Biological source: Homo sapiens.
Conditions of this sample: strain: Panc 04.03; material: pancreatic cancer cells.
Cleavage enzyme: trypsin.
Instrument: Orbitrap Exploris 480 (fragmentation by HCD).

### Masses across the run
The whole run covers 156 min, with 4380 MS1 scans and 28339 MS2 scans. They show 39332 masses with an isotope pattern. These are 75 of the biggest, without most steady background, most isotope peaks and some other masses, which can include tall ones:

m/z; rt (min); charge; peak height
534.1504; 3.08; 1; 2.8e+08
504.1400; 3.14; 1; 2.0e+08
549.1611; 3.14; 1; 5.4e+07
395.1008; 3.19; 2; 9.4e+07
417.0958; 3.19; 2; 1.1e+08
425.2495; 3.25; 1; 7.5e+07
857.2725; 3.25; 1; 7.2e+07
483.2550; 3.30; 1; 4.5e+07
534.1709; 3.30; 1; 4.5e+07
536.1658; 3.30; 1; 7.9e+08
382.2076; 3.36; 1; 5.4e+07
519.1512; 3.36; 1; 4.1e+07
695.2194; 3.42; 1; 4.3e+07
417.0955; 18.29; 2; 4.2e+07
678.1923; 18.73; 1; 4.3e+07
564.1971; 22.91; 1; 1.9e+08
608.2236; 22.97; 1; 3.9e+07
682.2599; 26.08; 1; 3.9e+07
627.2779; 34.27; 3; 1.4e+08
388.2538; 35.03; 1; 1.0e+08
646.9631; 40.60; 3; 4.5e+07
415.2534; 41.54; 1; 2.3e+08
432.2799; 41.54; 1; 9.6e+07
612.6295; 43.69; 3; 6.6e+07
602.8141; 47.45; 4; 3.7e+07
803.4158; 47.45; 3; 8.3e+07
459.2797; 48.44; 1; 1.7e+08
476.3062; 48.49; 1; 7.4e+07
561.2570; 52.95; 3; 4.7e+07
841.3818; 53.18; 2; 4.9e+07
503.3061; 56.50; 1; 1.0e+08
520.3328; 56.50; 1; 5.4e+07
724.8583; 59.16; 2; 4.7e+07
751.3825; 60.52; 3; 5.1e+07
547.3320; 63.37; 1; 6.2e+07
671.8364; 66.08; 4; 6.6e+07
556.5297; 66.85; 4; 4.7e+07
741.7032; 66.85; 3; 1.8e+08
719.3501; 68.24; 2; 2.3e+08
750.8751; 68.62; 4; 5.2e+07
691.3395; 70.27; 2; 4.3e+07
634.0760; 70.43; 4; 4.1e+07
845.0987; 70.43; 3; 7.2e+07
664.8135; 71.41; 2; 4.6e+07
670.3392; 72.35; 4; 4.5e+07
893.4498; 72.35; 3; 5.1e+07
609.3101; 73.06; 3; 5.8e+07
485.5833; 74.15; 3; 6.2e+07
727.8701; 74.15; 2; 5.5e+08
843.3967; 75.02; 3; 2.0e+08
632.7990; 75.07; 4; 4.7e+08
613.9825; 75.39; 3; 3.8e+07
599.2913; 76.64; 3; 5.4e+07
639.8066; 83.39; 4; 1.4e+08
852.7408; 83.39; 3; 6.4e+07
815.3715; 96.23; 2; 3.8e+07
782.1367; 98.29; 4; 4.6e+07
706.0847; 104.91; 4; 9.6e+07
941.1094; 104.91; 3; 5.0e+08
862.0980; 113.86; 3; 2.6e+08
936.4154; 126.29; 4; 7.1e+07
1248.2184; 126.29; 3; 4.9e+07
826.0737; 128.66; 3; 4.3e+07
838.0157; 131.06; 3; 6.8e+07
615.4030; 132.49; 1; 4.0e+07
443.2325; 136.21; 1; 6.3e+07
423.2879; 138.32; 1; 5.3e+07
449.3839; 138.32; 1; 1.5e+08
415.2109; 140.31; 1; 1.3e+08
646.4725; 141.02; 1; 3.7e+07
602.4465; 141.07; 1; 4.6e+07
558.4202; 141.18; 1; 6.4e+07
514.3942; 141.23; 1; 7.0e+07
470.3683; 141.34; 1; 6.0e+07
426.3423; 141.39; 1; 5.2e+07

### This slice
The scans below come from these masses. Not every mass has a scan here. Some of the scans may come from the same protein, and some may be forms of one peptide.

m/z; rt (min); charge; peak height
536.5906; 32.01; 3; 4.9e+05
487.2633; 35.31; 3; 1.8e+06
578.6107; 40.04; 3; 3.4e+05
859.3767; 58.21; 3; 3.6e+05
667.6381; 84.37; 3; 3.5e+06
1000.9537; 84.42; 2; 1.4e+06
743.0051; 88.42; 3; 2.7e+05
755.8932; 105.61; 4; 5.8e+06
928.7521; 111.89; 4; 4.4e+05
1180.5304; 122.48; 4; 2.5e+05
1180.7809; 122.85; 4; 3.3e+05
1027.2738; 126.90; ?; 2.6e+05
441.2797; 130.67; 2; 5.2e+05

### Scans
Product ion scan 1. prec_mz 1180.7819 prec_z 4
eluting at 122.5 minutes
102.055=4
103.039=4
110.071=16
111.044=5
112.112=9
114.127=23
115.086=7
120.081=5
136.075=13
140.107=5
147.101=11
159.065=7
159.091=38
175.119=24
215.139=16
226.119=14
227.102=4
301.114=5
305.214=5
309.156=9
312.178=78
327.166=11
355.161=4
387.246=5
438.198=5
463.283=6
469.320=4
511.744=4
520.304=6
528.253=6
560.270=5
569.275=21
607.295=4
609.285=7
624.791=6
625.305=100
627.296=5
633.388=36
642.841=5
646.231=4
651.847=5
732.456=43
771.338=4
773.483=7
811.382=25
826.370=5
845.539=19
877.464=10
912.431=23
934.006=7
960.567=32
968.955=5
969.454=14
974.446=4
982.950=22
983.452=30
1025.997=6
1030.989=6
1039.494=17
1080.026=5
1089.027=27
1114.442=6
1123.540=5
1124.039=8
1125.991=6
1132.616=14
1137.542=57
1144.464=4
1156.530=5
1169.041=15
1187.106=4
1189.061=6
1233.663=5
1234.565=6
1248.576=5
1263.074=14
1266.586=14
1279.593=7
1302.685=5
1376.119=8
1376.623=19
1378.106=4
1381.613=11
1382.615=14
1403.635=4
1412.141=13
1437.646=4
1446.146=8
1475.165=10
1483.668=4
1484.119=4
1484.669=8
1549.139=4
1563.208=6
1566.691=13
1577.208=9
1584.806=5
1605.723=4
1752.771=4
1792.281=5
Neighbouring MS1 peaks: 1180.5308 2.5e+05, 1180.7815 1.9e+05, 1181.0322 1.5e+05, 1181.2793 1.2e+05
Peptide: (tmtpro)-GTGLVLDGDTSYTY(ph)HLVC(cam)MGPEASGWGQDEPQTWPTDHR isolated at M+2, likely or (tmtpro)-GTGLVLDGDTSY(ph)TYHLVC(cam)MGPEASGWGQDEPQTWPTDHR isolated at M+2, long shot
Same sequence; the site is what is uncertain.
Source protein: Mitotic interactor and substrate of PLK1 (MISP, Q8IVT2)
Fragment annotation, assuming the first:
102.06  immonium E
110.07  immonium H
136.08  immonium Y
159.09  immonium W
175.12  y1
226.12  int. PQ
227.10  int. PE
301.11  int. GQD
305.21  tag ion
309.16  int. PQT-H2O
312.18  y2
327.17  int. PQT
355.16  int. EPQ
463.28  b2
511.74  y8-H2O++
520.30  b3
528.25  y4
560.27  y9-H2O++
569.28  y9++
607.30  y5-H2O
624.79  y10-H2O++
625.31  y5
633.39  b4
732.46  b5
811.38  y6
845.54  b6
912.43  y7
960.57  b7
982.95  b15++
983.45  b15++ isotope
1039.49  b16++
1080.03  b17-H2O++
1089.03  b17++
1125.99  y20++
1132.62  b9
1137.54  y9
1169.04  b18++
1233.66  b10
1234.57  b19++
1248.58  y10-H2O
1263.07  b20++
1266.59  y10
1302.69  b11-H2O
1376.12  b22++
1376.62  b22++ isotope
1381.61  y11
1382.62  y11 isotope
1446.15  y25++
1483.67  b25++
1566.69  y13
1584.81  b13
1752.77  y14

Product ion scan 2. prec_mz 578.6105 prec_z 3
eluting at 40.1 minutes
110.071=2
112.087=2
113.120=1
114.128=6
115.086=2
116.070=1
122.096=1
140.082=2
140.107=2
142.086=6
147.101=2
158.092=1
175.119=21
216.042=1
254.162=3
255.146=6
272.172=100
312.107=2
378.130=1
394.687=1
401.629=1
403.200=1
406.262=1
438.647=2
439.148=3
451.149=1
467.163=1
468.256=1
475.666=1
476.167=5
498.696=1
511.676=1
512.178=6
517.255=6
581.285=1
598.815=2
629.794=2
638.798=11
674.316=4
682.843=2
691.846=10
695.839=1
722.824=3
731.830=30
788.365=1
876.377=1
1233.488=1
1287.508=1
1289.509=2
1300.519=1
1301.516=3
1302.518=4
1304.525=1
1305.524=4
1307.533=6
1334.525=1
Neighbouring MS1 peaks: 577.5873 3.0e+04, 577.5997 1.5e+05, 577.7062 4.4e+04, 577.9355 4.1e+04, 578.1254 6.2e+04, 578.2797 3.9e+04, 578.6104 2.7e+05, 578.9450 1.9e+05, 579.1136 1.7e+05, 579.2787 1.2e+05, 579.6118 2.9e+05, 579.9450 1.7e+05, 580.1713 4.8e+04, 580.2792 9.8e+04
Peptide: (tmtpro)-TY(ph)RLDAGDADPR, near certain
Source protein: Mitotic interactor and substrate of PLK1 (MISP, Q8IVT2)
Fragment annotation:
112.09  immonium R-NH3
158.09  y1-NH3
175.12  y1
216.04  immonium Y(ph)
254.16  y2-H2O
255.15  y2-NH3
272.17  y2
394.69  b3-NH3++
403.20  b3++
406.26  b1
517.26  b5++
581.29  b7++
629.79  b8-H2O++
638.80  b8++
674.32  b9++
722.82  b10-H2O++
731.83  b10++
788.37  b3-NH3

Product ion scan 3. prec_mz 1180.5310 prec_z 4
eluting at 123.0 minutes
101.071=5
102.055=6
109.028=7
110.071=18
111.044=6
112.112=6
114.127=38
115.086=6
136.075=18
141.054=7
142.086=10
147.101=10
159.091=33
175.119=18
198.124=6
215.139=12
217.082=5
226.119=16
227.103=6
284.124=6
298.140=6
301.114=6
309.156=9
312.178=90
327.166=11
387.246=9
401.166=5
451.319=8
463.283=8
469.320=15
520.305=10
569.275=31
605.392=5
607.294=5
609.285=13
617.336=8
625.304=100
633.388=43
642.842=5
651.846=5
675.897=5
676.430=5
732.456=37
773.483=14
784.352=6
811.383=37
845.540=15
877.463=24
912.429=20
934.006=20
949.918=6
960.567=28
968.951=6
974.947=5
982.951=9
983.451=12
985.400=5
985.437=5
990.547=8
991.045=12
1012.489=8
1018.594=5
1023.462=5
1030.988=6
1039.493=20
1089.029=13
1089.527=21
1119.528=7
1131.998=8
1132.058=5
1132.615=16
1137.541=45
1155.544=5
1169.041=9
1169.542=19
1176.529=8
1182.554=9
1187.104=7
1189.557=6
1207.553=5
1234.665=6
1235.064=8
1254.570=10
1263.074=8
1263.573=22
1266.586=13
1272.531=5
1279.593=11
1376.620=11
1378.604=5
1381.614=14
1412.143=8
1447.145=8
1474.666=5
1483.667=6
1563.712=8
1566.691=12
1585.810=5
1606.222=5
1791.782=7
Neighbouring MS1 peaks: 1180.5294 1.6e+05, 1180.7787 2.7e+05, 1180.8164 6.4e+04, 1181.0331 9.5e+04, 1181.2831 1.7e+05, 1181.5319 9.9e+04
Peptide: (tmtpro)-GTGLVLDGDTSY(ph)TYHLVC(cam)MGPEASGWGQDEPQTWPTDHR isolated at M+1, toss-up or (tmtpro)-GTGLVLDGDTSYTY(ph)HLVC(cam)MGPEASGWGQDEPQTWPTDHR isolated at M+1, toss-up
Same sequence; the site is what is uncertain.
Source protein: Mitotic interactor and substrate of PLK1 (MISP, Q8IVT2)
Fragment annotation, assuming the first:
101.07  immonium Q
102.06  immonium E
110.07  immonium H
136.08  immonium Y
159.09  immonium W
175.12  y1
198.12  int. PQ-CO
217.08  int. DT
226.12  int. PQ
227.10  int. PE
284.12  int. GPE
298.14  int. PEA
301.11  int. GQD
309.16  int. PQT-H2O
312.18  y2
327.17  int. PQT
401.17  int. LDGD
463.28  b2
520.31  b3
569.28  y9++
605.39  a4
607.29  y5-H2O
625.30  y5
633.39  b4
732.46  b5
811.38  y6
845.54  b6
912.43  y7
960.57  b7
982.95  b15++
983.45  b15++ isotope
1023.46  y8-NH3
1039.49  b16++
1089.03  b17++
1089.53  b17++ isotope
1119.53  y9-H2O
1132.62  b9
1137.54  y9
1169.04  b18++
1169.54  b18++ isotope
1263.07  b20++
1263.57  b20++ isotope
1266.59  y10
1381.61  y11
1474.67  b25-H2O++
1483.67  b25++
1563.71  b12
1566.69  y13
1791.78  y15-H2O

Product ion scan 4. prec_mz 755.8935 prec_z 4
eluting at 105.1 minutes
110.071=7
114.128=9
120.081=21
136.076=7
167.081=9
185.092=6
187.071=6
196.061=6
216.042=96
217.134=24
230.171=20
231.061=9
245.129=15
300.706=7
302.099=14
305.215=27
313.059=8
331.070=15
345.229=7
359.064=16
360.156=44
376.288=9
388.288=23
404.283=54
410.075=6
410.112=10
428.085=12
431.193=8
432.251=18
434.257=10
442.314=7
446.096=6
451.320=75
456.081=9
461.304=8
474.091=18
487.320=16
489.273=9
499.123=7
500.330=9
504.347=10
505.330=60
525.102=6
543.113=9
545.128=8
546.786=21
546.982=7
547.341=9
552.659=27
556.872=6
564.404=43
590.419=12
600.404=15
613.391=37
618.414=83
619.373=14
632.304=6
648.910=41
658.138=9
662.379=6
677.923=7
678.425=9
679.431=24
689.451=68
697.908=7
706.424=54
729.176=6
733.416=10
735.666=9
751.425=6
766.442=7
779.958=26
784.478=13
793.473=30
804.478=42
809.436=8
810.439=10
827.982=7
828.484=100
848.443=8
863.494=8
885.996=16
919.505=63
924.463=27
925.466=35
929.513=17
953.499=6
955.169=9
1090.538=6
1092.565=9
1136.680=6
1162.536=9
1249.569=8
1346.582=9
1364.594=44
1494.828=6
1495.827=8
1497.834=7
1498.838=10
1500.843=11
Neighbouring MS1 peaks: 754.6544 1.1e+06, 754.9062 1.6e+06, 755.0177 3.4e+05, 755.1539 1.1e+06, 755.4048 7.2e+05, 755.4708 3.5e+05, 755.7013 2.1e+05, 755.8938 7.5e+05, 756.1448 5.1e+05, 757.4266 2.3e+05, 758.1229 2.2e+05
Peptide: no reliable match

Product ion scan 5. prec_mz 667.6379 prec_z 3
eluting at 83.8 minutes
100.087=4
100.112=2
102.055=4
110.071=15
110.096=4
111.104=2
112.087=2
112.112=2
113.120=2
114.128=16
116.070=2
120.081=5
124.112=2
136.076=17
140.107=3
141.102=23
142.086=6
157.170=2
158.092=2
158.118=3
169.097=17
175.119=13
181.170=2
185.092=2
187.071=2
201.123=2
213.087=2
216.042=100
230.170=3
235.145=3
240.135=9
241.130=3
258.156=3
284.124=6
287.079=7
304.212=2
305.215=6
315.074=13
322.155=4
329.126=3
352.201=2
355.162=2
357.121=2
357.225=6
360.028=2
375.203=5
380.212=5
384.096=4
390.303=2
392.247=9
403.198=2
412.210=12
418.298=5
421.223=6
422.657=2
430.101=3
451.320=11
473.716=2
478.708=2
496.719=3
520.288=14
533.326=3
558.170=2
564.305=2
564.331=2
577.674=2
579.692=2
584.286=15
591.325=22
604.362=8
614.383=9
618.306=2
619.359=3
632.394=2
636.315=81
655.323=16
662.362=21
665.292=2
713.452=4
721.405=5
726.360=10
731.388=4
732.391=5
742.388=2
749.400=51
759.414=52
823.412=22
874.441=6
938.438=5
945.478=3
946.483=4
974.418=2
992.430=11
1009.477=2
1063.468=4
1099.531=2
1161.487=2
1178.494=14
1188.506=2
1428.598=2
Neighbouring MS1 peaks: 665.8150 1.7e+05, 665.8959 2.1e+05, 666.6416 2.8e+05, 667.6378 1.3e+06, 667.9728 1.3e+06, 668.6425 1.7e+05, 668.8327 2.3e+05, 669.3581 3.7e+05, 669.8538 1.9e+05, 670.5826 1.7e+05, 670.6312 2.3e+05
Peptide: (tmtpro)-SEDIY(ph)ADPAAYVM(ox)R, near certain
Source protein: Pleckstrin homology domain-containing family A member 6 (PLEKHA6, Q9Y2H5)
Fragment annotation:
102.06  immonium E
112.09  immonium R-NH3
136.08  immonium Y
158.09  y1-NH3
175.12  y1
216.04  immonium Y(ph)
240.14  int. PAA
258.16  y2-CH4SO
284.12  int. ADP
305.22  tag ion
322.16  y2
355.16  int. ADPA
357.23  y3-CH4SO
380.21  y7-CH4SO++
392.25  b1
403.20  int. PAAY
412.21  y7++
421.22  y3
430.10  int. Y(ph)AD
520.29  y4-CH4SO
584.29  y4
591.33  y5-CH4SO
618.31  b3-H2O
636.32  b3
655.32  y5
662.36  y6-CH4SO
721.41  a4
726.36  y6
731.39  b4-H2O
749.40  b4
759.41  y7-CH4SO
823.41  y7
874.44  y8-CH4SO
938.44  y8
945.48  y9-CH4SO
974.42  b5-H2O
992.43  b5
1009.48  y9
1063.47  b6
1178.49  b7
1188.51  y10-CH4SO

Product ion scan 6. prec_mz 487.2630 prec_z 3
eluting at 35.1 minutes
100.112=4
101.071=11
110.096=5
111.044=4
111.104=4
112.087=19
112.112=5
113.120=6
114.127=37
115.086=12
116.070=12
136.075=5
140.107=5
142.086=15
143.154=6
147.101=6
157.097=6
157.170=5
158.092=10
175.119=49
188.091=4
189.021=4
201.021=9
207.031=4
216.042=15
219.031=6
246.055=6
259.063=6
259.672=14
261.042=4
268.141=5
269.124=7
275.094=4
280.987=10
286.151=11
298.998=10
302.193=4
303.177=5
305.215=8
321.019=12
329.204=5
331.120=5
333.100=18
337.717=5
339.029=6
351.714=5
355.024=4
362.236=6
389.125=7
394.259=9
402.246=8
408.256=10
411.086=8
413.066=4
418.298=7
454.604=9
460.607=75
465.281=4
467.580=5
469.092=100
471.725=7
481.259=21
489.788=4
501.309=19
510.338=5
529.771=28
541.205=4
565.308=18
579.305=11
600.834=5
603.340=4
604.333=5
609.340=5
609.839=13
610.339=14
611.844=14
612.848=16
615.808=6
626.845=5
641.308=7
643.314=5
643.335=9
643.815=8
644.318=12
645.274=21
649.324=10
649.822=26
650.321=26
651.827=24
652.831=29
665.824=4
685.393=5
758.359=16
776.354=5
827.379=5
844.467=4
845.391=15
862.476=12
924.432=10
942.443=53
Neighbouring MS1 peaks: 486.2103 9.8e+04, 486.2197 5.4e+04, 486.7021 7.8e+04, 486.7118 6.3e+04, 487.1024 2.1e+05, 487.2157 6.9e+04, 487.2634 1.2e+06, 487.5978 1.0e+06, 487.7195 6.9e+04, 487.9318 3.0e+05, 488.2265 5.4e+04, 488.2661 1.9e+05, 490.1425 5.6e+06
Peptide: (tmtpro)-GRPSLY(ph)VQR, near certain
Source protein: Mitotic interactor and substrate of PLK1 (MISP, Q8IVT2)
Fragment annotation:
101.07  immonium Q
112.09  immonium R-NH3
136.08  immonium Y
158.09  y1-NH3
175.12  y1
216.04  immonium Y(ph)
259.67  b2++
286.15  y2-NH3
303.18  y2
305.22  tag ion
351.71  b4++
362.24  b1
402.25  y3
408.26  b5++
454.60  precursor-H3PO4+++
471.73  y7++
481.26  precursor-H2O+++
501.31  b2-NH3
529.77  b6++
541.21  int. PSLY(ph)
579.31  b7++
643.34  b8++
645.27  y4
685.39  b4-NH3
758.36  y5
827.38  y6-H2O
845.39  y6
924.43  y7-H2O
942.44  y7

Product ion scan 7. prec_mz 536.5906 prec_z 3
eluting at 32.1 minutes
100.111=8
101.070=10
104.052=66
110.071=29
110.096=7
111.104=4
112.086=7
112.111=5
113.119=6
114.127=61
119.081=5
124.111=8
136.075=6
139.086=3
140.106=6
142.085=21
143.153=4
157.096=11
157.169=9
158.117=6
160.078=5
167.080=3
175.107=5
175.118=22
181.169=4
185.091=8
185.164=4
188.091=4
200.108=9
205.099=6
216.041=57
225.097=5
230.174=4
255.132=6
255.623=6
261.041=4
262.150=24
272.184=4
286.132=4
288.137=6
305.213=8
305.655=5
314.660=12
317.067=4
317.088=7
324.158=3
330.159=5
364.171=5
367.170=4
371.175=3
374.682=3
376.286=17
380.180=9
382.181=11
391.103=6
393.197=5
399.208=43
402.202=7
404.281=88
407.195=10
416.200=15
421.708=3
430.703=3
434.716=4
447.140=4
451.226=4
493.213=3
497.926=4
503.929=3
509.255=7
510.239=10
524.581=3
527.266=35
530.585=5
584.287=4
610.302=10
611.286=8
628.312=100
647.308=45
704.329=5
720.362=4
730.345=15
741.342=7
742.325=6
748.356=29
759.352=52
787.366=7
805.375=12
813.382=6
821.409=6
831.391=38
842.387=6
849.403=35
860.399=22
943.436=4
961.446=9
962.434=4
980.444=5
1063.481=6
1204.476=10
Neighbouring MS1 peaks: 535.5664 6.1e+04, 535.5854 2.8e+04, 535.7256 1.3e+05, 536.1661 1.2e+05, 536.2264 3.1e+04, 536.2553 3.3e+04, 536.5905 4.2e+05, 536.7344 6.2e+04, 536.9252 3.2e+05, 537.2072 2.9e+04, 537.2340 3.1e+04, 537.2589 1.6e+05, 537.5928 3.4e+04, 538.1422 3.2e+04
Peptide: (tmtpro)-VY(ph)TTMTQHSR, near certain
Source protein: Protein AHNAK2 (AHNAK2, Q8IVF2)
Fragment annotation:
101.07  immonium Q
104.05  immonium M
110.07  immonium H
112.09  immonium R-NH3
136.08  immonium Y
175.12  y1
200.11  y3++
216.04  immonium Y(ph)
225.10  int. HS
255.13  y4-H2O++
255.62  y4-NH3++
262.15  y2
305.21  tag ion
305.66  y5-H2O++
314.66  y5++
367.17  int. TQH
371.18  y6-H2O++
376.29  a1
380.18  y6++
382.18  y3-NH3
399.21  y3
404.28  b1
430.70  y7++
503.93  precursor-H3PO4+++
509.26  y4-H2O
510.24  y4-NH3
527.27  y4
530.59  precursor-H2O+++
610.30  y5-H2O
611.29  y5-NH3
628.31  y5
647.31  b2
720.36  a3
730.35  b3-H2O
741.34  y6-H2O
742.33  y6-NH3
748.36  b3
759.35  y6
821.41  a4
831.39  b4-H2O
842.39  y7-H2O
849.40  b4
860.40  y7
943.44  y8-H2O
961.45  y8
962.43  b5-H2O
980.44  b5
1063.48  b6-H2O
1204.48  y9

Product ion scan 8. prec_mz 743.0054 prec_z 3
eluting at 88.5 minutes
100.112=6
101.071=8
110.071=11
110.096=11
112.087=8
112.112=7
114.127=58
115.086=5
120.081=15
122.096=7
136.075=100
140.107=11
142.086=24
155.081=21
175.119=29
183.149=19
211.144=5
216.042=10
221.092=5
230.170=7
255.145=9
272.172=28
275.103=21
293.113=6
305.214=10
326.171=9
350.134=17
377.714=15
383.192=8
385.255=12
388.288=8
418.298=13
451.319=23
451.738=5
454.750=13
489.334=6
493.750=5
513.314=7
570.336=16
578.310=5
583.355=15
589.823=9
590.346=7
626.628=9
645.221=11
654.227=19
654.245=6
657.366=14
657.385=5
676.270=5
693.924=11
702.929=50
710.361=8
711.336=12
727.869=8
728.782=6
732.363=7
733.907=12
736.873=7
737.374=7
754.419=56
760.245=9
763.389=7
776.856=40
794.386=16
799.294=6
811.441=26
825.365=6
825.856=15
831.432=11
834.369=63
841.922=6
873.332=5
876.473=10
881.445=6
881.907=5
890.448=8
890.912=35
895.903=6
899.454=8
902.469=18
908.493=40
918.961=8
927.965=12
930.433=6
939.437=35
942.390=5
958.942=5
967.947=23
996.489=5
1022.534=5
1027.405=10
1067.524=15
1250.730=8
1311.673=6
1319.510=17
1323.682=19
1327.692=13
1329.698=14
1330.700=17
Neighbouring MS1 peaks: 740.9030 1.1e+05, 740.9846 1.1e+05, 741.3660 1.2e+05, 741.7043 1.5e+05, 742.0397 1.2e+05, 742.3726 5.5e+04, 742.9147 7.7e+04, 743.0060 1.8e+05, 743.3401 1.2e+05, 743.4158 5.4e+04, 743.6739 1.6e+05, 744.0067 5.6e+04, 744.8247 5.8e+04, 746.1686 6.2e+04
Peptide: (ac)-SYGPLDMY(ph)RNPGPSGPQLR, near certain
Source protein: Syntaxin-12 (STX12, Q86Y82)
Fragment annotation:
101.07  immonium Q
112.09  immonium R-NH3
136.08  immonium Y
155.08  int. GP
175.12  y1
183.15  int. PL-CO
211.14  int. PL
216.04  immonium Y(ph)
221.09  int. YG
275.10  b2-H2O
293.11  b2
326.17  int. PLD
350.13  b3
377.71  y7++
383.19  int. GPLD
454.75  y9++
513.31  y4
570.34  y5
589.82  y11++
626.63  y16+++
645.22  int. MY(ph)RN
657.37  y6
711.34  y12++
728.78  b12-NH3++
754.42  y7
776.86  y13++
811.44  y8
825.37  y14-H2O++
825.86  y14-NH3++
834.37  y14++
881.91  y15-H2O++
890.91  y15++
908.49  y9
930.43  y16-H2O++
939.44  y16++
958.94  y17-H2O++
967.95  y17++
1022.53  y10
1319.51  b10

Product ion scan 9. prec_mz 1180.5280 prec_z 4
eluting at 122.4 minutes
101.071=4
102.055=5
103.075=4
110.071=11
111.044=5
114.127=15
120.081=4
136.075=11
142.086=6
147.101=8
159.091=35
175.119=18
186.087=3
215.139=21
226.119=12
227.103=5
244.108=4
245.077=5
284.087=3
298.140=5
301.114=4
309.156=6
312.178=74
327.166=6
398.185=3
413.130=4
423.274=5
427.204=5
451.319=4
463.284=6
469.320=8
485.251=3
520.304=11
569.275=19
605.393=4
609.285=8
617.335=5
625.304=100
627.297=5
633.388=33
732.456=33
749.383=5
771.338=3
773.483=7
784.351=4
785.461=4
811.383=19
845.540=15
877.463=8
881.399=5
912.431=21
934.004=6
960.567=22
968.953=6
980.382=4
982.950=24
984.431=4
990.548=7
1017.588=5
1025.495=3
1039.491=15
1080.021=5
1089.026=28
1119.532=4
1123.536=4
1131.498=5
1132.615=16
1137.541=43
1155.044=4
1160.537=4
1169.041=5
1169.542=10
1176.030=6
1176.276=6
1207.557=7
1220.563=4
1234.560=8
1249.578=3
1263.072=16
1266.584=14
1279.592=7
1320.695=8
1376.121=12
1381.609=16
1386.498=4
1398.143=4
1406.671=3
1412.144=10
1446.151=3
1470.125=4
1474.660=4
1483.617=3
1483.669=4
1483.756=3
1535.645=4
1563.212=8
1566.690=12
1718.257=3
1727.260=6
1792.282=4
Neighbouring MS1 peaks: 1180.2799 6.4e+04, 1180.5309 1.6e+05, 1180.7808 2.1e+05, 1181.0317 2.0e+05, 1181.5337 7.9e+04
Peptide: (tmtpro)-GTGLVLDGDTSYTY(ph)HLVC(cam)MGPEASGWGQDEPQTWPTDHR isolated at M+1, very likely or (tmtpro)-GTGLVLDGDTSY(ph)TYHLVC(cam)MGPEASGWGQDEPQTWPTDHR isolated at M+1, long shot
Same sequence; the site is what is uncertain.
Source protein: Mitotic interactor and substrate of PLK1 (MISP, Q8IVT2)
Fragment annotation, assuming the first:
101.07  immonium Q
102.06  immonium E
110.07  immonium H
136.08  immonium Y
159.09  immonium W
175.12  y1
186.09  int. GQ
226.12  int. PQ
227.10  int. PE
244.11  int. GW
245.08  int. DE
298.14  int. PEA
301.11  int. GQD
309.16  int. PQT-H2O
312.18  y2
327.17  int. PQT
427.20  y3
463.28  b2
520.30  b3
569.28  y9++
605.39  a4
625.30  y5
633.39  b4
732.46  b5
811.38  y6
845.54  b6
912.43  y7
960.57  b7
982.95  b15++
984.43  y17++
1017.59  b8
1039.49  b16++
1080.02  b17-H2O++
1089.03  b17++
1119.53  y9-H2O
1132.62  b9
1137.54  y9
1169.04  b18++
1169.54  b18++ isotope
1176.03  precursor-NH3++++
1176.28  precursor-NH3++++ isotope
1234.56  b19++
1263.07  b20++
1266.58  y10
1320.70  b11
1376.12  b22++
1381.61  y11
1474.66  b25-H2O++
1483.67  b25++
1483.76  b12
1566.69  y13
1718.26  b29-NH3++

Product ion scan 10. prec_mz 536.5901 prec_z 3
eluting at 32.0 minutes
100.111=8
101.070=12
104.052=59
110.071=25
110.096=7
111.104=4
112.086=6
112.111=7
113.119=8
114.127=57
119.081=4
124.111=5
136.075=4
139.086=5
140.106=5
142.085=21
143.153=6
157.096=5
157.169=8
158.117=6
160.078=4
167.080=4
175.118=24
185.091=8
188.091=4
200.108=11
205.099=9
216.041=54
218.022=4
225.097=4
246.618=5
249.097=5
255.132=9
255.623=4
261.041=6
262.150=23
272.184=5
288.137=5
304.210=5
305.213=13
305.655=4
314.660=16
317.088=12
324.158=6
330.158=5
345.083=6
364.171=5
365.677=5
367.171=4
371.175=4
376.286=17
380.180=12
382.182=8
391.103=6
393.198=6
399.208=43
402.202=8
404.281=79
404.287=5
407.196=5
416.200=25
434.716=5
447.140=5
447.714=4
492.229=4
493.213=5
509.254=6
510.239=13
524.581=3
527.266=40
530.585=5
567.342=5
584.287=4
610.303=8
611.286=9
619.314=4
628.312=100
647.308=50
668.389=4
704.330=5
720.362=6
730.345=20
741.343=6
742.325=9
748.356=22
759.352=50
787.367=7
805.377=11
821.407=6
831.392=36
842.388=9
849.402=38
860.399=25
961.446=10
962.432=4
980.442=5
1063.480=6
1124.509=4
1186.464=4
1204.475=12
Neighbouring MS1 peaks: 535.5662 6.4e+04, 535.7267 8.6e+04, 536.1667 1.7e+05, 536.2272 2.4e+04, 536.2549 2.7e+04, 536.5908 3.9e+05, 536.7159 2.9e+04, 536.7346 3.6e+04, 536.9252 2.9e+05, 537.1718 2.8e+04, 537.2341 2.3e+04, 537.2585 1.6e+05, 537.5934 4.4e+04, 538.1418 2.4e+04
Same precursor as scan 7 and at about the same time. Shared peaks include that scan's y4, y5, y5++, y6, y6++, y7, y8 and y9.
Peptide: (tmtpro)-VY(ph)TTMTQHSR, near certain
Source protein: Protein AHNAK2 (AHNAK2, Q8IVF2)
Fragment annotation:
101.07  immonium Q
104.05  immonium M
110.07  immonium H
112.09  immonium R-NH3
136.08  immonium Y
175.12  y1
200.11  y3++
216.04  immonium Y(ph)
225.10  int. HS
255.13  y4-H2O++
255.62  y4-NH3++
262.15  y2
305.21  tag ion
305.66  y5-H2O++
314.66  y5++
317.09  int. Y(ph)T-CO
345.08  int. Y(ph)T
367.17  int. TQH
371.18  y6-H2O++
376.29  a1
380.18  y6++
382.18  y3-NH3
399.21  y3
404.28  b1
509.25  y4-H2O
510.24  y4-NH3
527.27  y4
530.59  precursor-H2O+++
610.30  y5-H2O
611.29  y5-NH3
619.31  a2
628.31  y5
647.31  b2
720.36  a3
730.35  b3-H2O
741.34  y6-H2O
742.33  y6-NH3
748.36  b3
759.35  y6
821.41  a4
831.39  b4-H2O
842.39  y7-H2O
849.40  b4
860.40  y7
961.45  y8
962.43  b5-H2O
980.44  b5
1063.48  b6-H2O
1186.46  y9-H2O
1204.48  y9

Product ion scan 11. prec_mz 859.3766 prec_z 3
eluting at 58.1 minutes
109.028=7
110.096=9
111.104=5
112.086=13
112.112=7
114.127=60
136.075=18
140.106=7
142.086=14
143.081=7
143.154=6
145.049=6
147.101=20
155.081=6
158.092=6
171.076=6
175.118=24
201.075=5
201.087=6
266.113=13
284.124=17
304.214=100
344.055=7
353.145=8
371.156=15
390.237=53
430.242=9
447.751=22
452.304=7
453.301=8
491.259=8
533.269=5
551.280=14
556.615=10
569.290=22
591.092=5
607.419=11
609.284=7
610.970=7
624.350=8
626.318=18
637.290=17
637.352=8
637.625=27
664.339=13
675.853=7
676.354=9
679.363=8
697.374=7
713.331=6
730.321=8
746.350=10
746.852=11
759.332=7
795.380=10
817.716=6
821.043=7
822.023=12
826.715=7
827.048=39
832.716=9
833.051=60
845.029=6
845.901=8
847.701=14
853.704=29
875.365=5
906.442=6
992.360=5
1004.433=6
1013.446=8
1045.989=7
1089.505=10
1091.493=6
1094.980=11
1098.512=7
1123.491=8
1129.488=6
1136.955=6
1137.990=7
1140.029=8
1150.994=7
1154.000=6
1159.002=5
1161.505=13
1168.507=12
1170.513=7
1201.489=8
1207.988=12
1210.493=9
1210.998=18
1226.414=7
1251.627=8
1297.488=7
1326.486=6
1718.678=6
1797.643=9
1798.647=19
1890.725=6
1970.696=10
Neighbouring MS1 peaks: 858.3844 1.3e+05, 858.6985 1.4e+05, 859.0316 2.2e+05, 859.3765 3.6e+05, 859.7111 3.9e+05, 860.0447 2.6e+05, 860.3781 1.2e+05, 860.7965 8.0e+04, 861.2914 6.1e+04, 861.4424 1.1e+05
Peptide: (ac)-ASTSYDY(ph)C(cam)RVPMEDGDK(tmtpro)R, toss-up or (ac)-ASTSY(ph)DYC(cam)RVPMEDGDK(tmtpro)R, toss-up
Same sequence; the site is what is uncertain.
Source protein: Bone marrow stromal antigen 2 (BST2, Q10589)
Fragment annotation, assuming the first:
112.09  immonium R-NH3
136.08  immonium Y
158.09  y1-NH3
175.12  y1
201.09  b2
284.12  b3-H2O
304.21  y2++
371.16  b4-H2O
390.24  y4++
447.75  y5++
607.42  y2
626.32  y8++
675.85  y9++
676.35  y9++ isotope
826.72  precursor-H3PO4+++
853.70  precursor-NH3+++
1004.43  y13-NH3++
1129.49  y15-NH3++
1137.99  y15++
1226.41  b9
1251.63  y8
1797.64  b14
1798.65  b14 isotope

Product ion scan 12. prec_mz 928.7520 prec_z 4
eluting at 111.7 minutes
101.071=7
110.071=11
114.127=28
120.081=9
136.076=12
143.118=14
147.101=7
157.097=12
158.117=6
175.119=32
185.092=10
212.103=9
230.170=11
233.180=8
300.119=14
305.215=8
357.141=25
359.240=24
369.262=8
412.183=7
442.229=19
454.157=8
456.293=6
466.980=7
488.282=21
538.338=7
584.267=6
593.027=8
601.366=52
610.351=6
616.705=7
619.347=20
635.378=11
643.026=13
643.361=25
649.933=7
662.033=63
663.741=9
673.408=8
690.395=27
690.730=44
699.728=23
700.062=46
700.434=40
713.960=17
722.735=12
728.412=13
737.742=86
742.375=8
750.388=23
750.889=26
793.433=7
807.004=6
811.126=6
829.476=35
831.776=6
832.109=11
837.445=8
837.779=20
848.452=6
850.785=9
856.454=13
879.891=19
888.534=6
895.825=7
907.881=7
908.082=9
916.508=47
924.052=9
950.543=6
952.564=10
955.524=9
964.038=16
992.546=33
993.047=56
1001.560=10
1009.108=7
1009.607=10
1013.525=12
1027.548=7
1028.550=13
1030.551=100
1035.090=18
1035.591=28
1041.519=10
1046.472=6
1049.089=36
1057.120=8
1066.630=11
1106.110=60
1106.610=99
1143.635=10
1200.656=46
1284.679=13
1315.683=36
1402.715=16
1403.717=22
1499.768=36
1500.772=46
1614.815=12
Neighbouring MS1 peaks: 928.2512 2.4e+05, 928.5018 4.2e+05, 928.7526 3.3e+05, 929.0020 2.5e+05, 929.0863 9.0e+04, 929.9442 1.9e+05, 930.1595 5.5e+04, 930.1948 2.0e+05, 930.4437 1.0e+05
Peptide: (tmtpro)-K(tmtpro)K(tmtpro)EQWY(ph)AGINPSDGINSEVLEAIR isolated at M+2, near certain
Source protein: Mitotic interactor and substrate of PLK1 (MISP, Q8IVT2)
Fragment annotation:
101.07  immonium Q
136.08  immonium Y
157.10  int. PS-CO
175.12  y1
185.09  int. PS
212.10  int. NP
300.12  int. PSD
305.22  tag ion
357.14  int. PSDG
359.24  y3
369.26  b1++
488.28  y4
538.34  b5+++
584.27  int. PSDGIN
601.37  y5
619.35  b6+++
643.03  b7+++
643.36  b7+++ isotope
649.93  b3++
662.03  b8+++
699.73  b9+++
700.06  b9+++ isotope
700.43  y6
713.96  b4++
737.74  b10+++
750.39  y14++
750.89  y14++ isotope
807.00  b5++
829.48  y7
837.45  b13+++
837.78  b13+++ isotope
856.45  b14+++
916.51  y8
955.52  b7-NH3++
964.04  b7++
992.55  b8++
993.05  b8++ isotope
1013.53  y9-NH3
1030.55  y9
1049.09  b9++
1106.11  b10++
1106.61  b10++ isotope
1143.64  y10
1200.66  y11
1315.68  y12
1402.72  y13
1403.72  y13 isotope
1499.77  y14
1500.77  y14 isotope

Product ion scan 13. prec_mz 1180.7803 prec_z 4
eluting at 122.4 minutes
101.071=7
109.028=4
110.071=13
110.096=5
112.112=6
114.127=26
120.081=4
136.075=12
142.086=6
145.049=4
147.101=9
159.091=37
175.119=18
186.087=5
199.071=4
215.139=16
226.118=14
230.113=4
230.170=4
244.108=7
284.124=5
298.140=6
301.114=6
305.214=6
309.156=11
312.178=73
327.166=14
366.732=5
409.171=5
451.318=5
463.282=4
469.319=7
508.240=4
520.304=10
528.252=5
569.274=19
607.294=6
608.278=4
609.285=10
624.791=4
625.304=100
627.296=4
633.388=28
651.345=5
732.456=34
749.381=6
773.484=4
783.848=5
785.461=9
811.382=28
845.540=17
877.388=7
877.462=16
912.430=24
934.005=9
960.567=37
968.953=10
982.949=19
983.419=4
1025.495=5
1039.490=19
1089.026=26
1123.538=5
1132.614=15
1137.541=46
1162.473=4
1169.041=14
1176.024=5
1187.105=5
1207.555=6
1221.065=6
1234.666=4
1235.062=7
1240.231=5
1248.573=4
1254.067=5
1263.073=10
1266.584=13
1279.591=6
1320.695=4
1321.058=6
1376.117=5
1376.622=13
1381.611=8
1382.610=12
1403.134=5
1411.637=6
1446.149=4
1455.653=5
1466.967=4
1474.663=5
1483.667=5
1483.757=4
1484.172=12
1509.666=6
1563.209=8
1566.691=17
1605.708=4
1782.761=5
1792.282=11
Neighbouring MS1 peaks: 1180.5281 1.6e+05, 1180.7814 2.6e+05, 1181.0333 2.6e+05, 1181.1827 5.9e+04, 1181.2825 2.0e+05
Peptide: (tmtpro)-GTGLVLDGDTSYTY(ph)HLVC(cam)MGPEASGWGQDEPQTWPTDHR isolated at M+2, very likely or (tmtpro)-GTGLVLDGDTSY(ph)TYHLVC(cam)MGPEASGWGQDEPQTWPTDHR isolated at M+2, long shot
Same sequence; the site is what is uncertain.
Source protein: Mitotic interactor and substrate of PLK1 (MISP, Q8IVT2)
Fragment annotation, assuming the first:
101.07  immonium Q
110.07  immonium H
136.08  immonium Y
159.09  immonium W
175.12  y1
186.09  int. GQ
226.12  int. PQ
230.11  int. QT
244.11  int. GW
284.12  int. GPE
298.14  int. PEA
301.11  int. GQD
305.21  tag ion
309.16  int. PQT-H2O
312.18  y2
327.17  int. PQT
463.28  b2
520.30  b3
528.25  y4
569.27  y9++
607.29  y5-H2O
608.28  y5-NH3
609.29  y5-NH3 isotope
624.79  y10-H2O++
625.30  y5
633.39  b4
732.46  b5
783.85  y13++
811.38  y6
845.54  b6
912.43  y7
960.57  b7
982.95  b15++
1039.49  b16++
1089.03  b17++
1132.61  b9
1137.54  y9
1162.47  y29+++
1169.04  b18++
1176.02  precursor-NH3++++
1248.57  y10-H2O
1254.07  b20-H2O++
1263.07  b20++
1266.58  y10
1320.70  b11
1321.06  y23++
1376.12  b22++
1376.62  b22++ isotope
1381.61  y11
1382.61  y11 isotope
1411.64  b23++
1474.66  b25-H2O++
1483.67  b25++
1483.76  b12
1484.17  b25++ isotope
1509.67  y12
1566.69  y13
1782.76  b30-NH3++

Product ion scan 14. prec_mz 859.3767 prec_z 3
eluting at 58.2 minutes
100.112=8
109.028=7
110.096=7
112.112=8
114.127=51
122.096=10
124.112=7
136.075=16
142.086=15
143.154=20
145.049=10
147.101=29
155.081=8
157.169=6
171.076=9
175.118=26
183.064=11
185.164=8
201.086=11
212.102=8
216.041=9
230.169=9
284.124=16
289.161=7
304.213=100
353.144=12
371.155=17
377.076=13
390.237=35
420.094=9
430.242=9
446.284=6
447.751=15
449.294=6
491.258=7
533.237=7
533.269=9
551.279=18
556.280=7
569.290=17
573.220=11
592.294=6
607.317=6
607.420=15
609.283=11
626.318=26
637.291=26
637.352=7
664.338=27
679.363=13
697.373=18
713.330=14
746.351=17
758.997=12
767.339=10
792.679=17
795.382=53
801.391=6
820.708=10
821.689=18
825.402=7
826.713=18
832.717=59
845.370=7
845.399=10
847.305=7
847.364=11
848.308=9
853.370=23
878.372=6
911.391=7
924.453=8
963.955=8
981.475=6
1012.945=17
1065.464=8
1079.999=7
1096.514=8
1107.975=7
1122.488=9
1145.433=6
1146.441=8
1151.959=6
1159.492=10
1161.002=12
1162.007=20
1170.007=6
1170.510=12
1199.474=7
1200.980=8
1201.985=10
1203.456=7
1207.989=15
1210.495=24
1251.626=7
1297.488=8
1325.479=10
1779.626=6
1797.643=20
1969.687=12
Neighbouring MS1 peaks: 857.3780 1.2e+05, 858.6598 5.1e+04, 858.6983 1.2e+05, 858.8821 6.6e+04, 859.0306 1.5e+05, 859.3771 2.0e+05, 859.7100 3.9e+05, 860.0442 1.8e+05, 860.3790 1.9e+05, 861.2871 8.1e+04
Peptide: (ac)-ASTSYDY(ph)C(cam)RVPMEDGDK(tmtpro)R, very likely
Source protein: Bone marrow stromal antigen 2 (BST2, Q10589)
Fragment annotation:
136.08  immonium Y
175.12  y1
201.09  b2
216.04  immonium Y(ph)
284.12  b3-H2O
304.21  y2++
371.16  b4-H2O
390.24  y4++
447.75  y5++
607.42  y2
626.32  y8++
759.00  y15+++
792.68  y16+++
821.69  y17+++
825.40  y11-NH3++
826.71  precursor-H3PO4+++
853.37  precursor-H2O+++
1012.95  y13++
1251.63  y8
1297.49  a10
1325.48  b10
1779.63  b14-H2O
1797.64  b14
1969.69  b16

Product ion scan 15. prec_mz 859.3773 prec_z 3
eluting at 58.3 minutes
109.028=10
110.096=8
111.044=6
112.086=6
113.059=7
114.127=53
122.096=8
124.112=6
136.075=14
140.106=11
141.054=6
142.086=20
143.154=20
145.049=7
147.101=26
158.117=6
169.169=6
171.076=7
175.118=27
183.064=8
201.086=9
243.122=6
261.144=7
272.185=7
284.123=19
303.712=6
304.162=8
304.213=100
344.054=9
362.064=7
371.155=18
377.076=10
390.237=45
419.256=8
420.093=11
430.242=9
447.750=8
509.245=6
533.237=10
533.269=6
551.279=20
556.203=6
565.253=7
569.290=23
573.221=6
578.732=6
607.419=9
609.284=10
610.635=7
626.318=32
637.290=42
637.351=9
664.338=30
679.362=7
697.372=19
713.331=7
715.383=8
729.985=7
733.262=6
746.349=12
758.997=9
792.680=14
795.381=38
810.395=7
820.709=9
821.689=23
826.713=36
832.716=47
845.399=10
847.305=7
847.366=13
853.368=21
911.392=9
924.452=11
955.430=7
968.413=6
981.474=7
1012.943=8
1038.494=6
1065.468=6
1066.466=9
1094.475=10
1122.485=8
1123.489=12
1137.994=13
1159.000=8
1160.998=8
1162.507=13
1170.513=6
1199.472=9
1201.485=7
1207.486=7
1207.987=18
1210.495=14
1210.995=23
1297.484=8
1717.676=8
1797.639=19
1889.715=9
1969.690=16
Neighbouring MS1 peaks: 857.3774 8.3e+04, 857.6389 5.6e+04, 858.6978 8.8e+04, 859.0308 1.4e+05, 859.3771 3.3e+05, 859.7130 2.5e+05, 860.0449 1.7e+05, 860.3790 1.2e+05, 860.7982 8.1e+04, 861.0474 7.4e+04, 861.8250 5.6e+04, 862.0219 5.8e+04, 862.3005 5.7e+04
Same precursor as scan 14 and at about the same time. Recurring here: scan 14's y2++, y4++, y5++, y8++, y13++, y15+++, y16+++ and y17+++.
Peptide: (ac)-ASTSYDY(ph)C(cam)RVPMEDGDK(tmtpro)R, near certain
Source protein: Bone marrow stromal antigen 2 (BST2, Q10589)
Fragment annotation:
112.09  immonium R-NH3
136.08  immonium Y
175.12  y1
201.09  b2
284.12  b3-H2O
304.21  y2++
371.16  b4-H2O
390.24  y4++
447.75  y5++
607.42  y2
626.32  y8++
759.00  y15+++
792.68  y16+++
821.69  y17+++
826.71  precursor-H3PO4+++
853.37  precursor-H2O+++
955.43  y12++
1012.94  y13++
1094.48  y14++
1137.99  y15++
1797.64  b14
1969.69  b16

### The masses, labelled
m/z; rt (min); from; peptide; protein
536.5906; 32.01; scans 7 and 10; (tmtpro)-VY(ph)TTMTQHSR; AHNAK2
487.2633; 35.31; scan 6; (tmtpro)-GRPSLY(ph)VQR; MISP
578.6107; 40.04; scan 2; (tmtpro)-TY(ph)RLDAGDADPR; MISP
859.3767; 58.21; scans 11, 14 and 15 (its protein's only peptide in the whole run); (ac)-ASTSYDY(ph)C(cam)RVPMEDGDK(tmtpro)R; BST2 (rests on one peptide)
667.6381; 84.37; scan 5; (tmtpro)-SEDIY(ph)ADPAAYVM(ox)R; PLEKHA6
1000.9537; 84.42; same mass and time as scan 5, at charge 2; (tmtpro)-SEDIY(ph)ADPAAYVM(ox)R; PLEKHA6
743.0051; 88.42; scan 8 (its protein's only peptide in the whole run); (ac)-SYGPLDMY(ph)RNPGPSGPQLR; STX12 (rests on one peptide)
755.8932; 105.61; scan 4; no label; -
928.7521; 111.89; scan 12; (tmtpro)-K(tmtpro)K(tmtpro)EQWY(ph)AGINPSDGINSEVLEAIR isolated at M+2; MISP
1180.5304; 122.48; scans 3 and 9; (tmtpro)-GTGLVLDGDTSYTY(ph)HLVC(cam)MGPEASGWGQDEPQTWPTDHR isolated at M+1 (site uncertain); MISP
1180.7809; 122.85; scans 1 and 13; (tmtpro)-GTGLVLDGDTSYTY(ph)HLVC(cam)MGPEASGWGQDEPQTWPTDHR isolated at M+2 (site uncertain); MISP
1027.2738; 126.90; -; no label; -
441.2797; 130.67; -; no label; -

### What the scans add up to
- Scans 1, 2, 3, 6, 9, 12 and 13: 4 peptides of Mitotic interactor and substrate of PLK1 (MISP, Q8IVT2). These scans cover residues 18-56, 123-134, 345-353 and 633-656 of its 679 residues.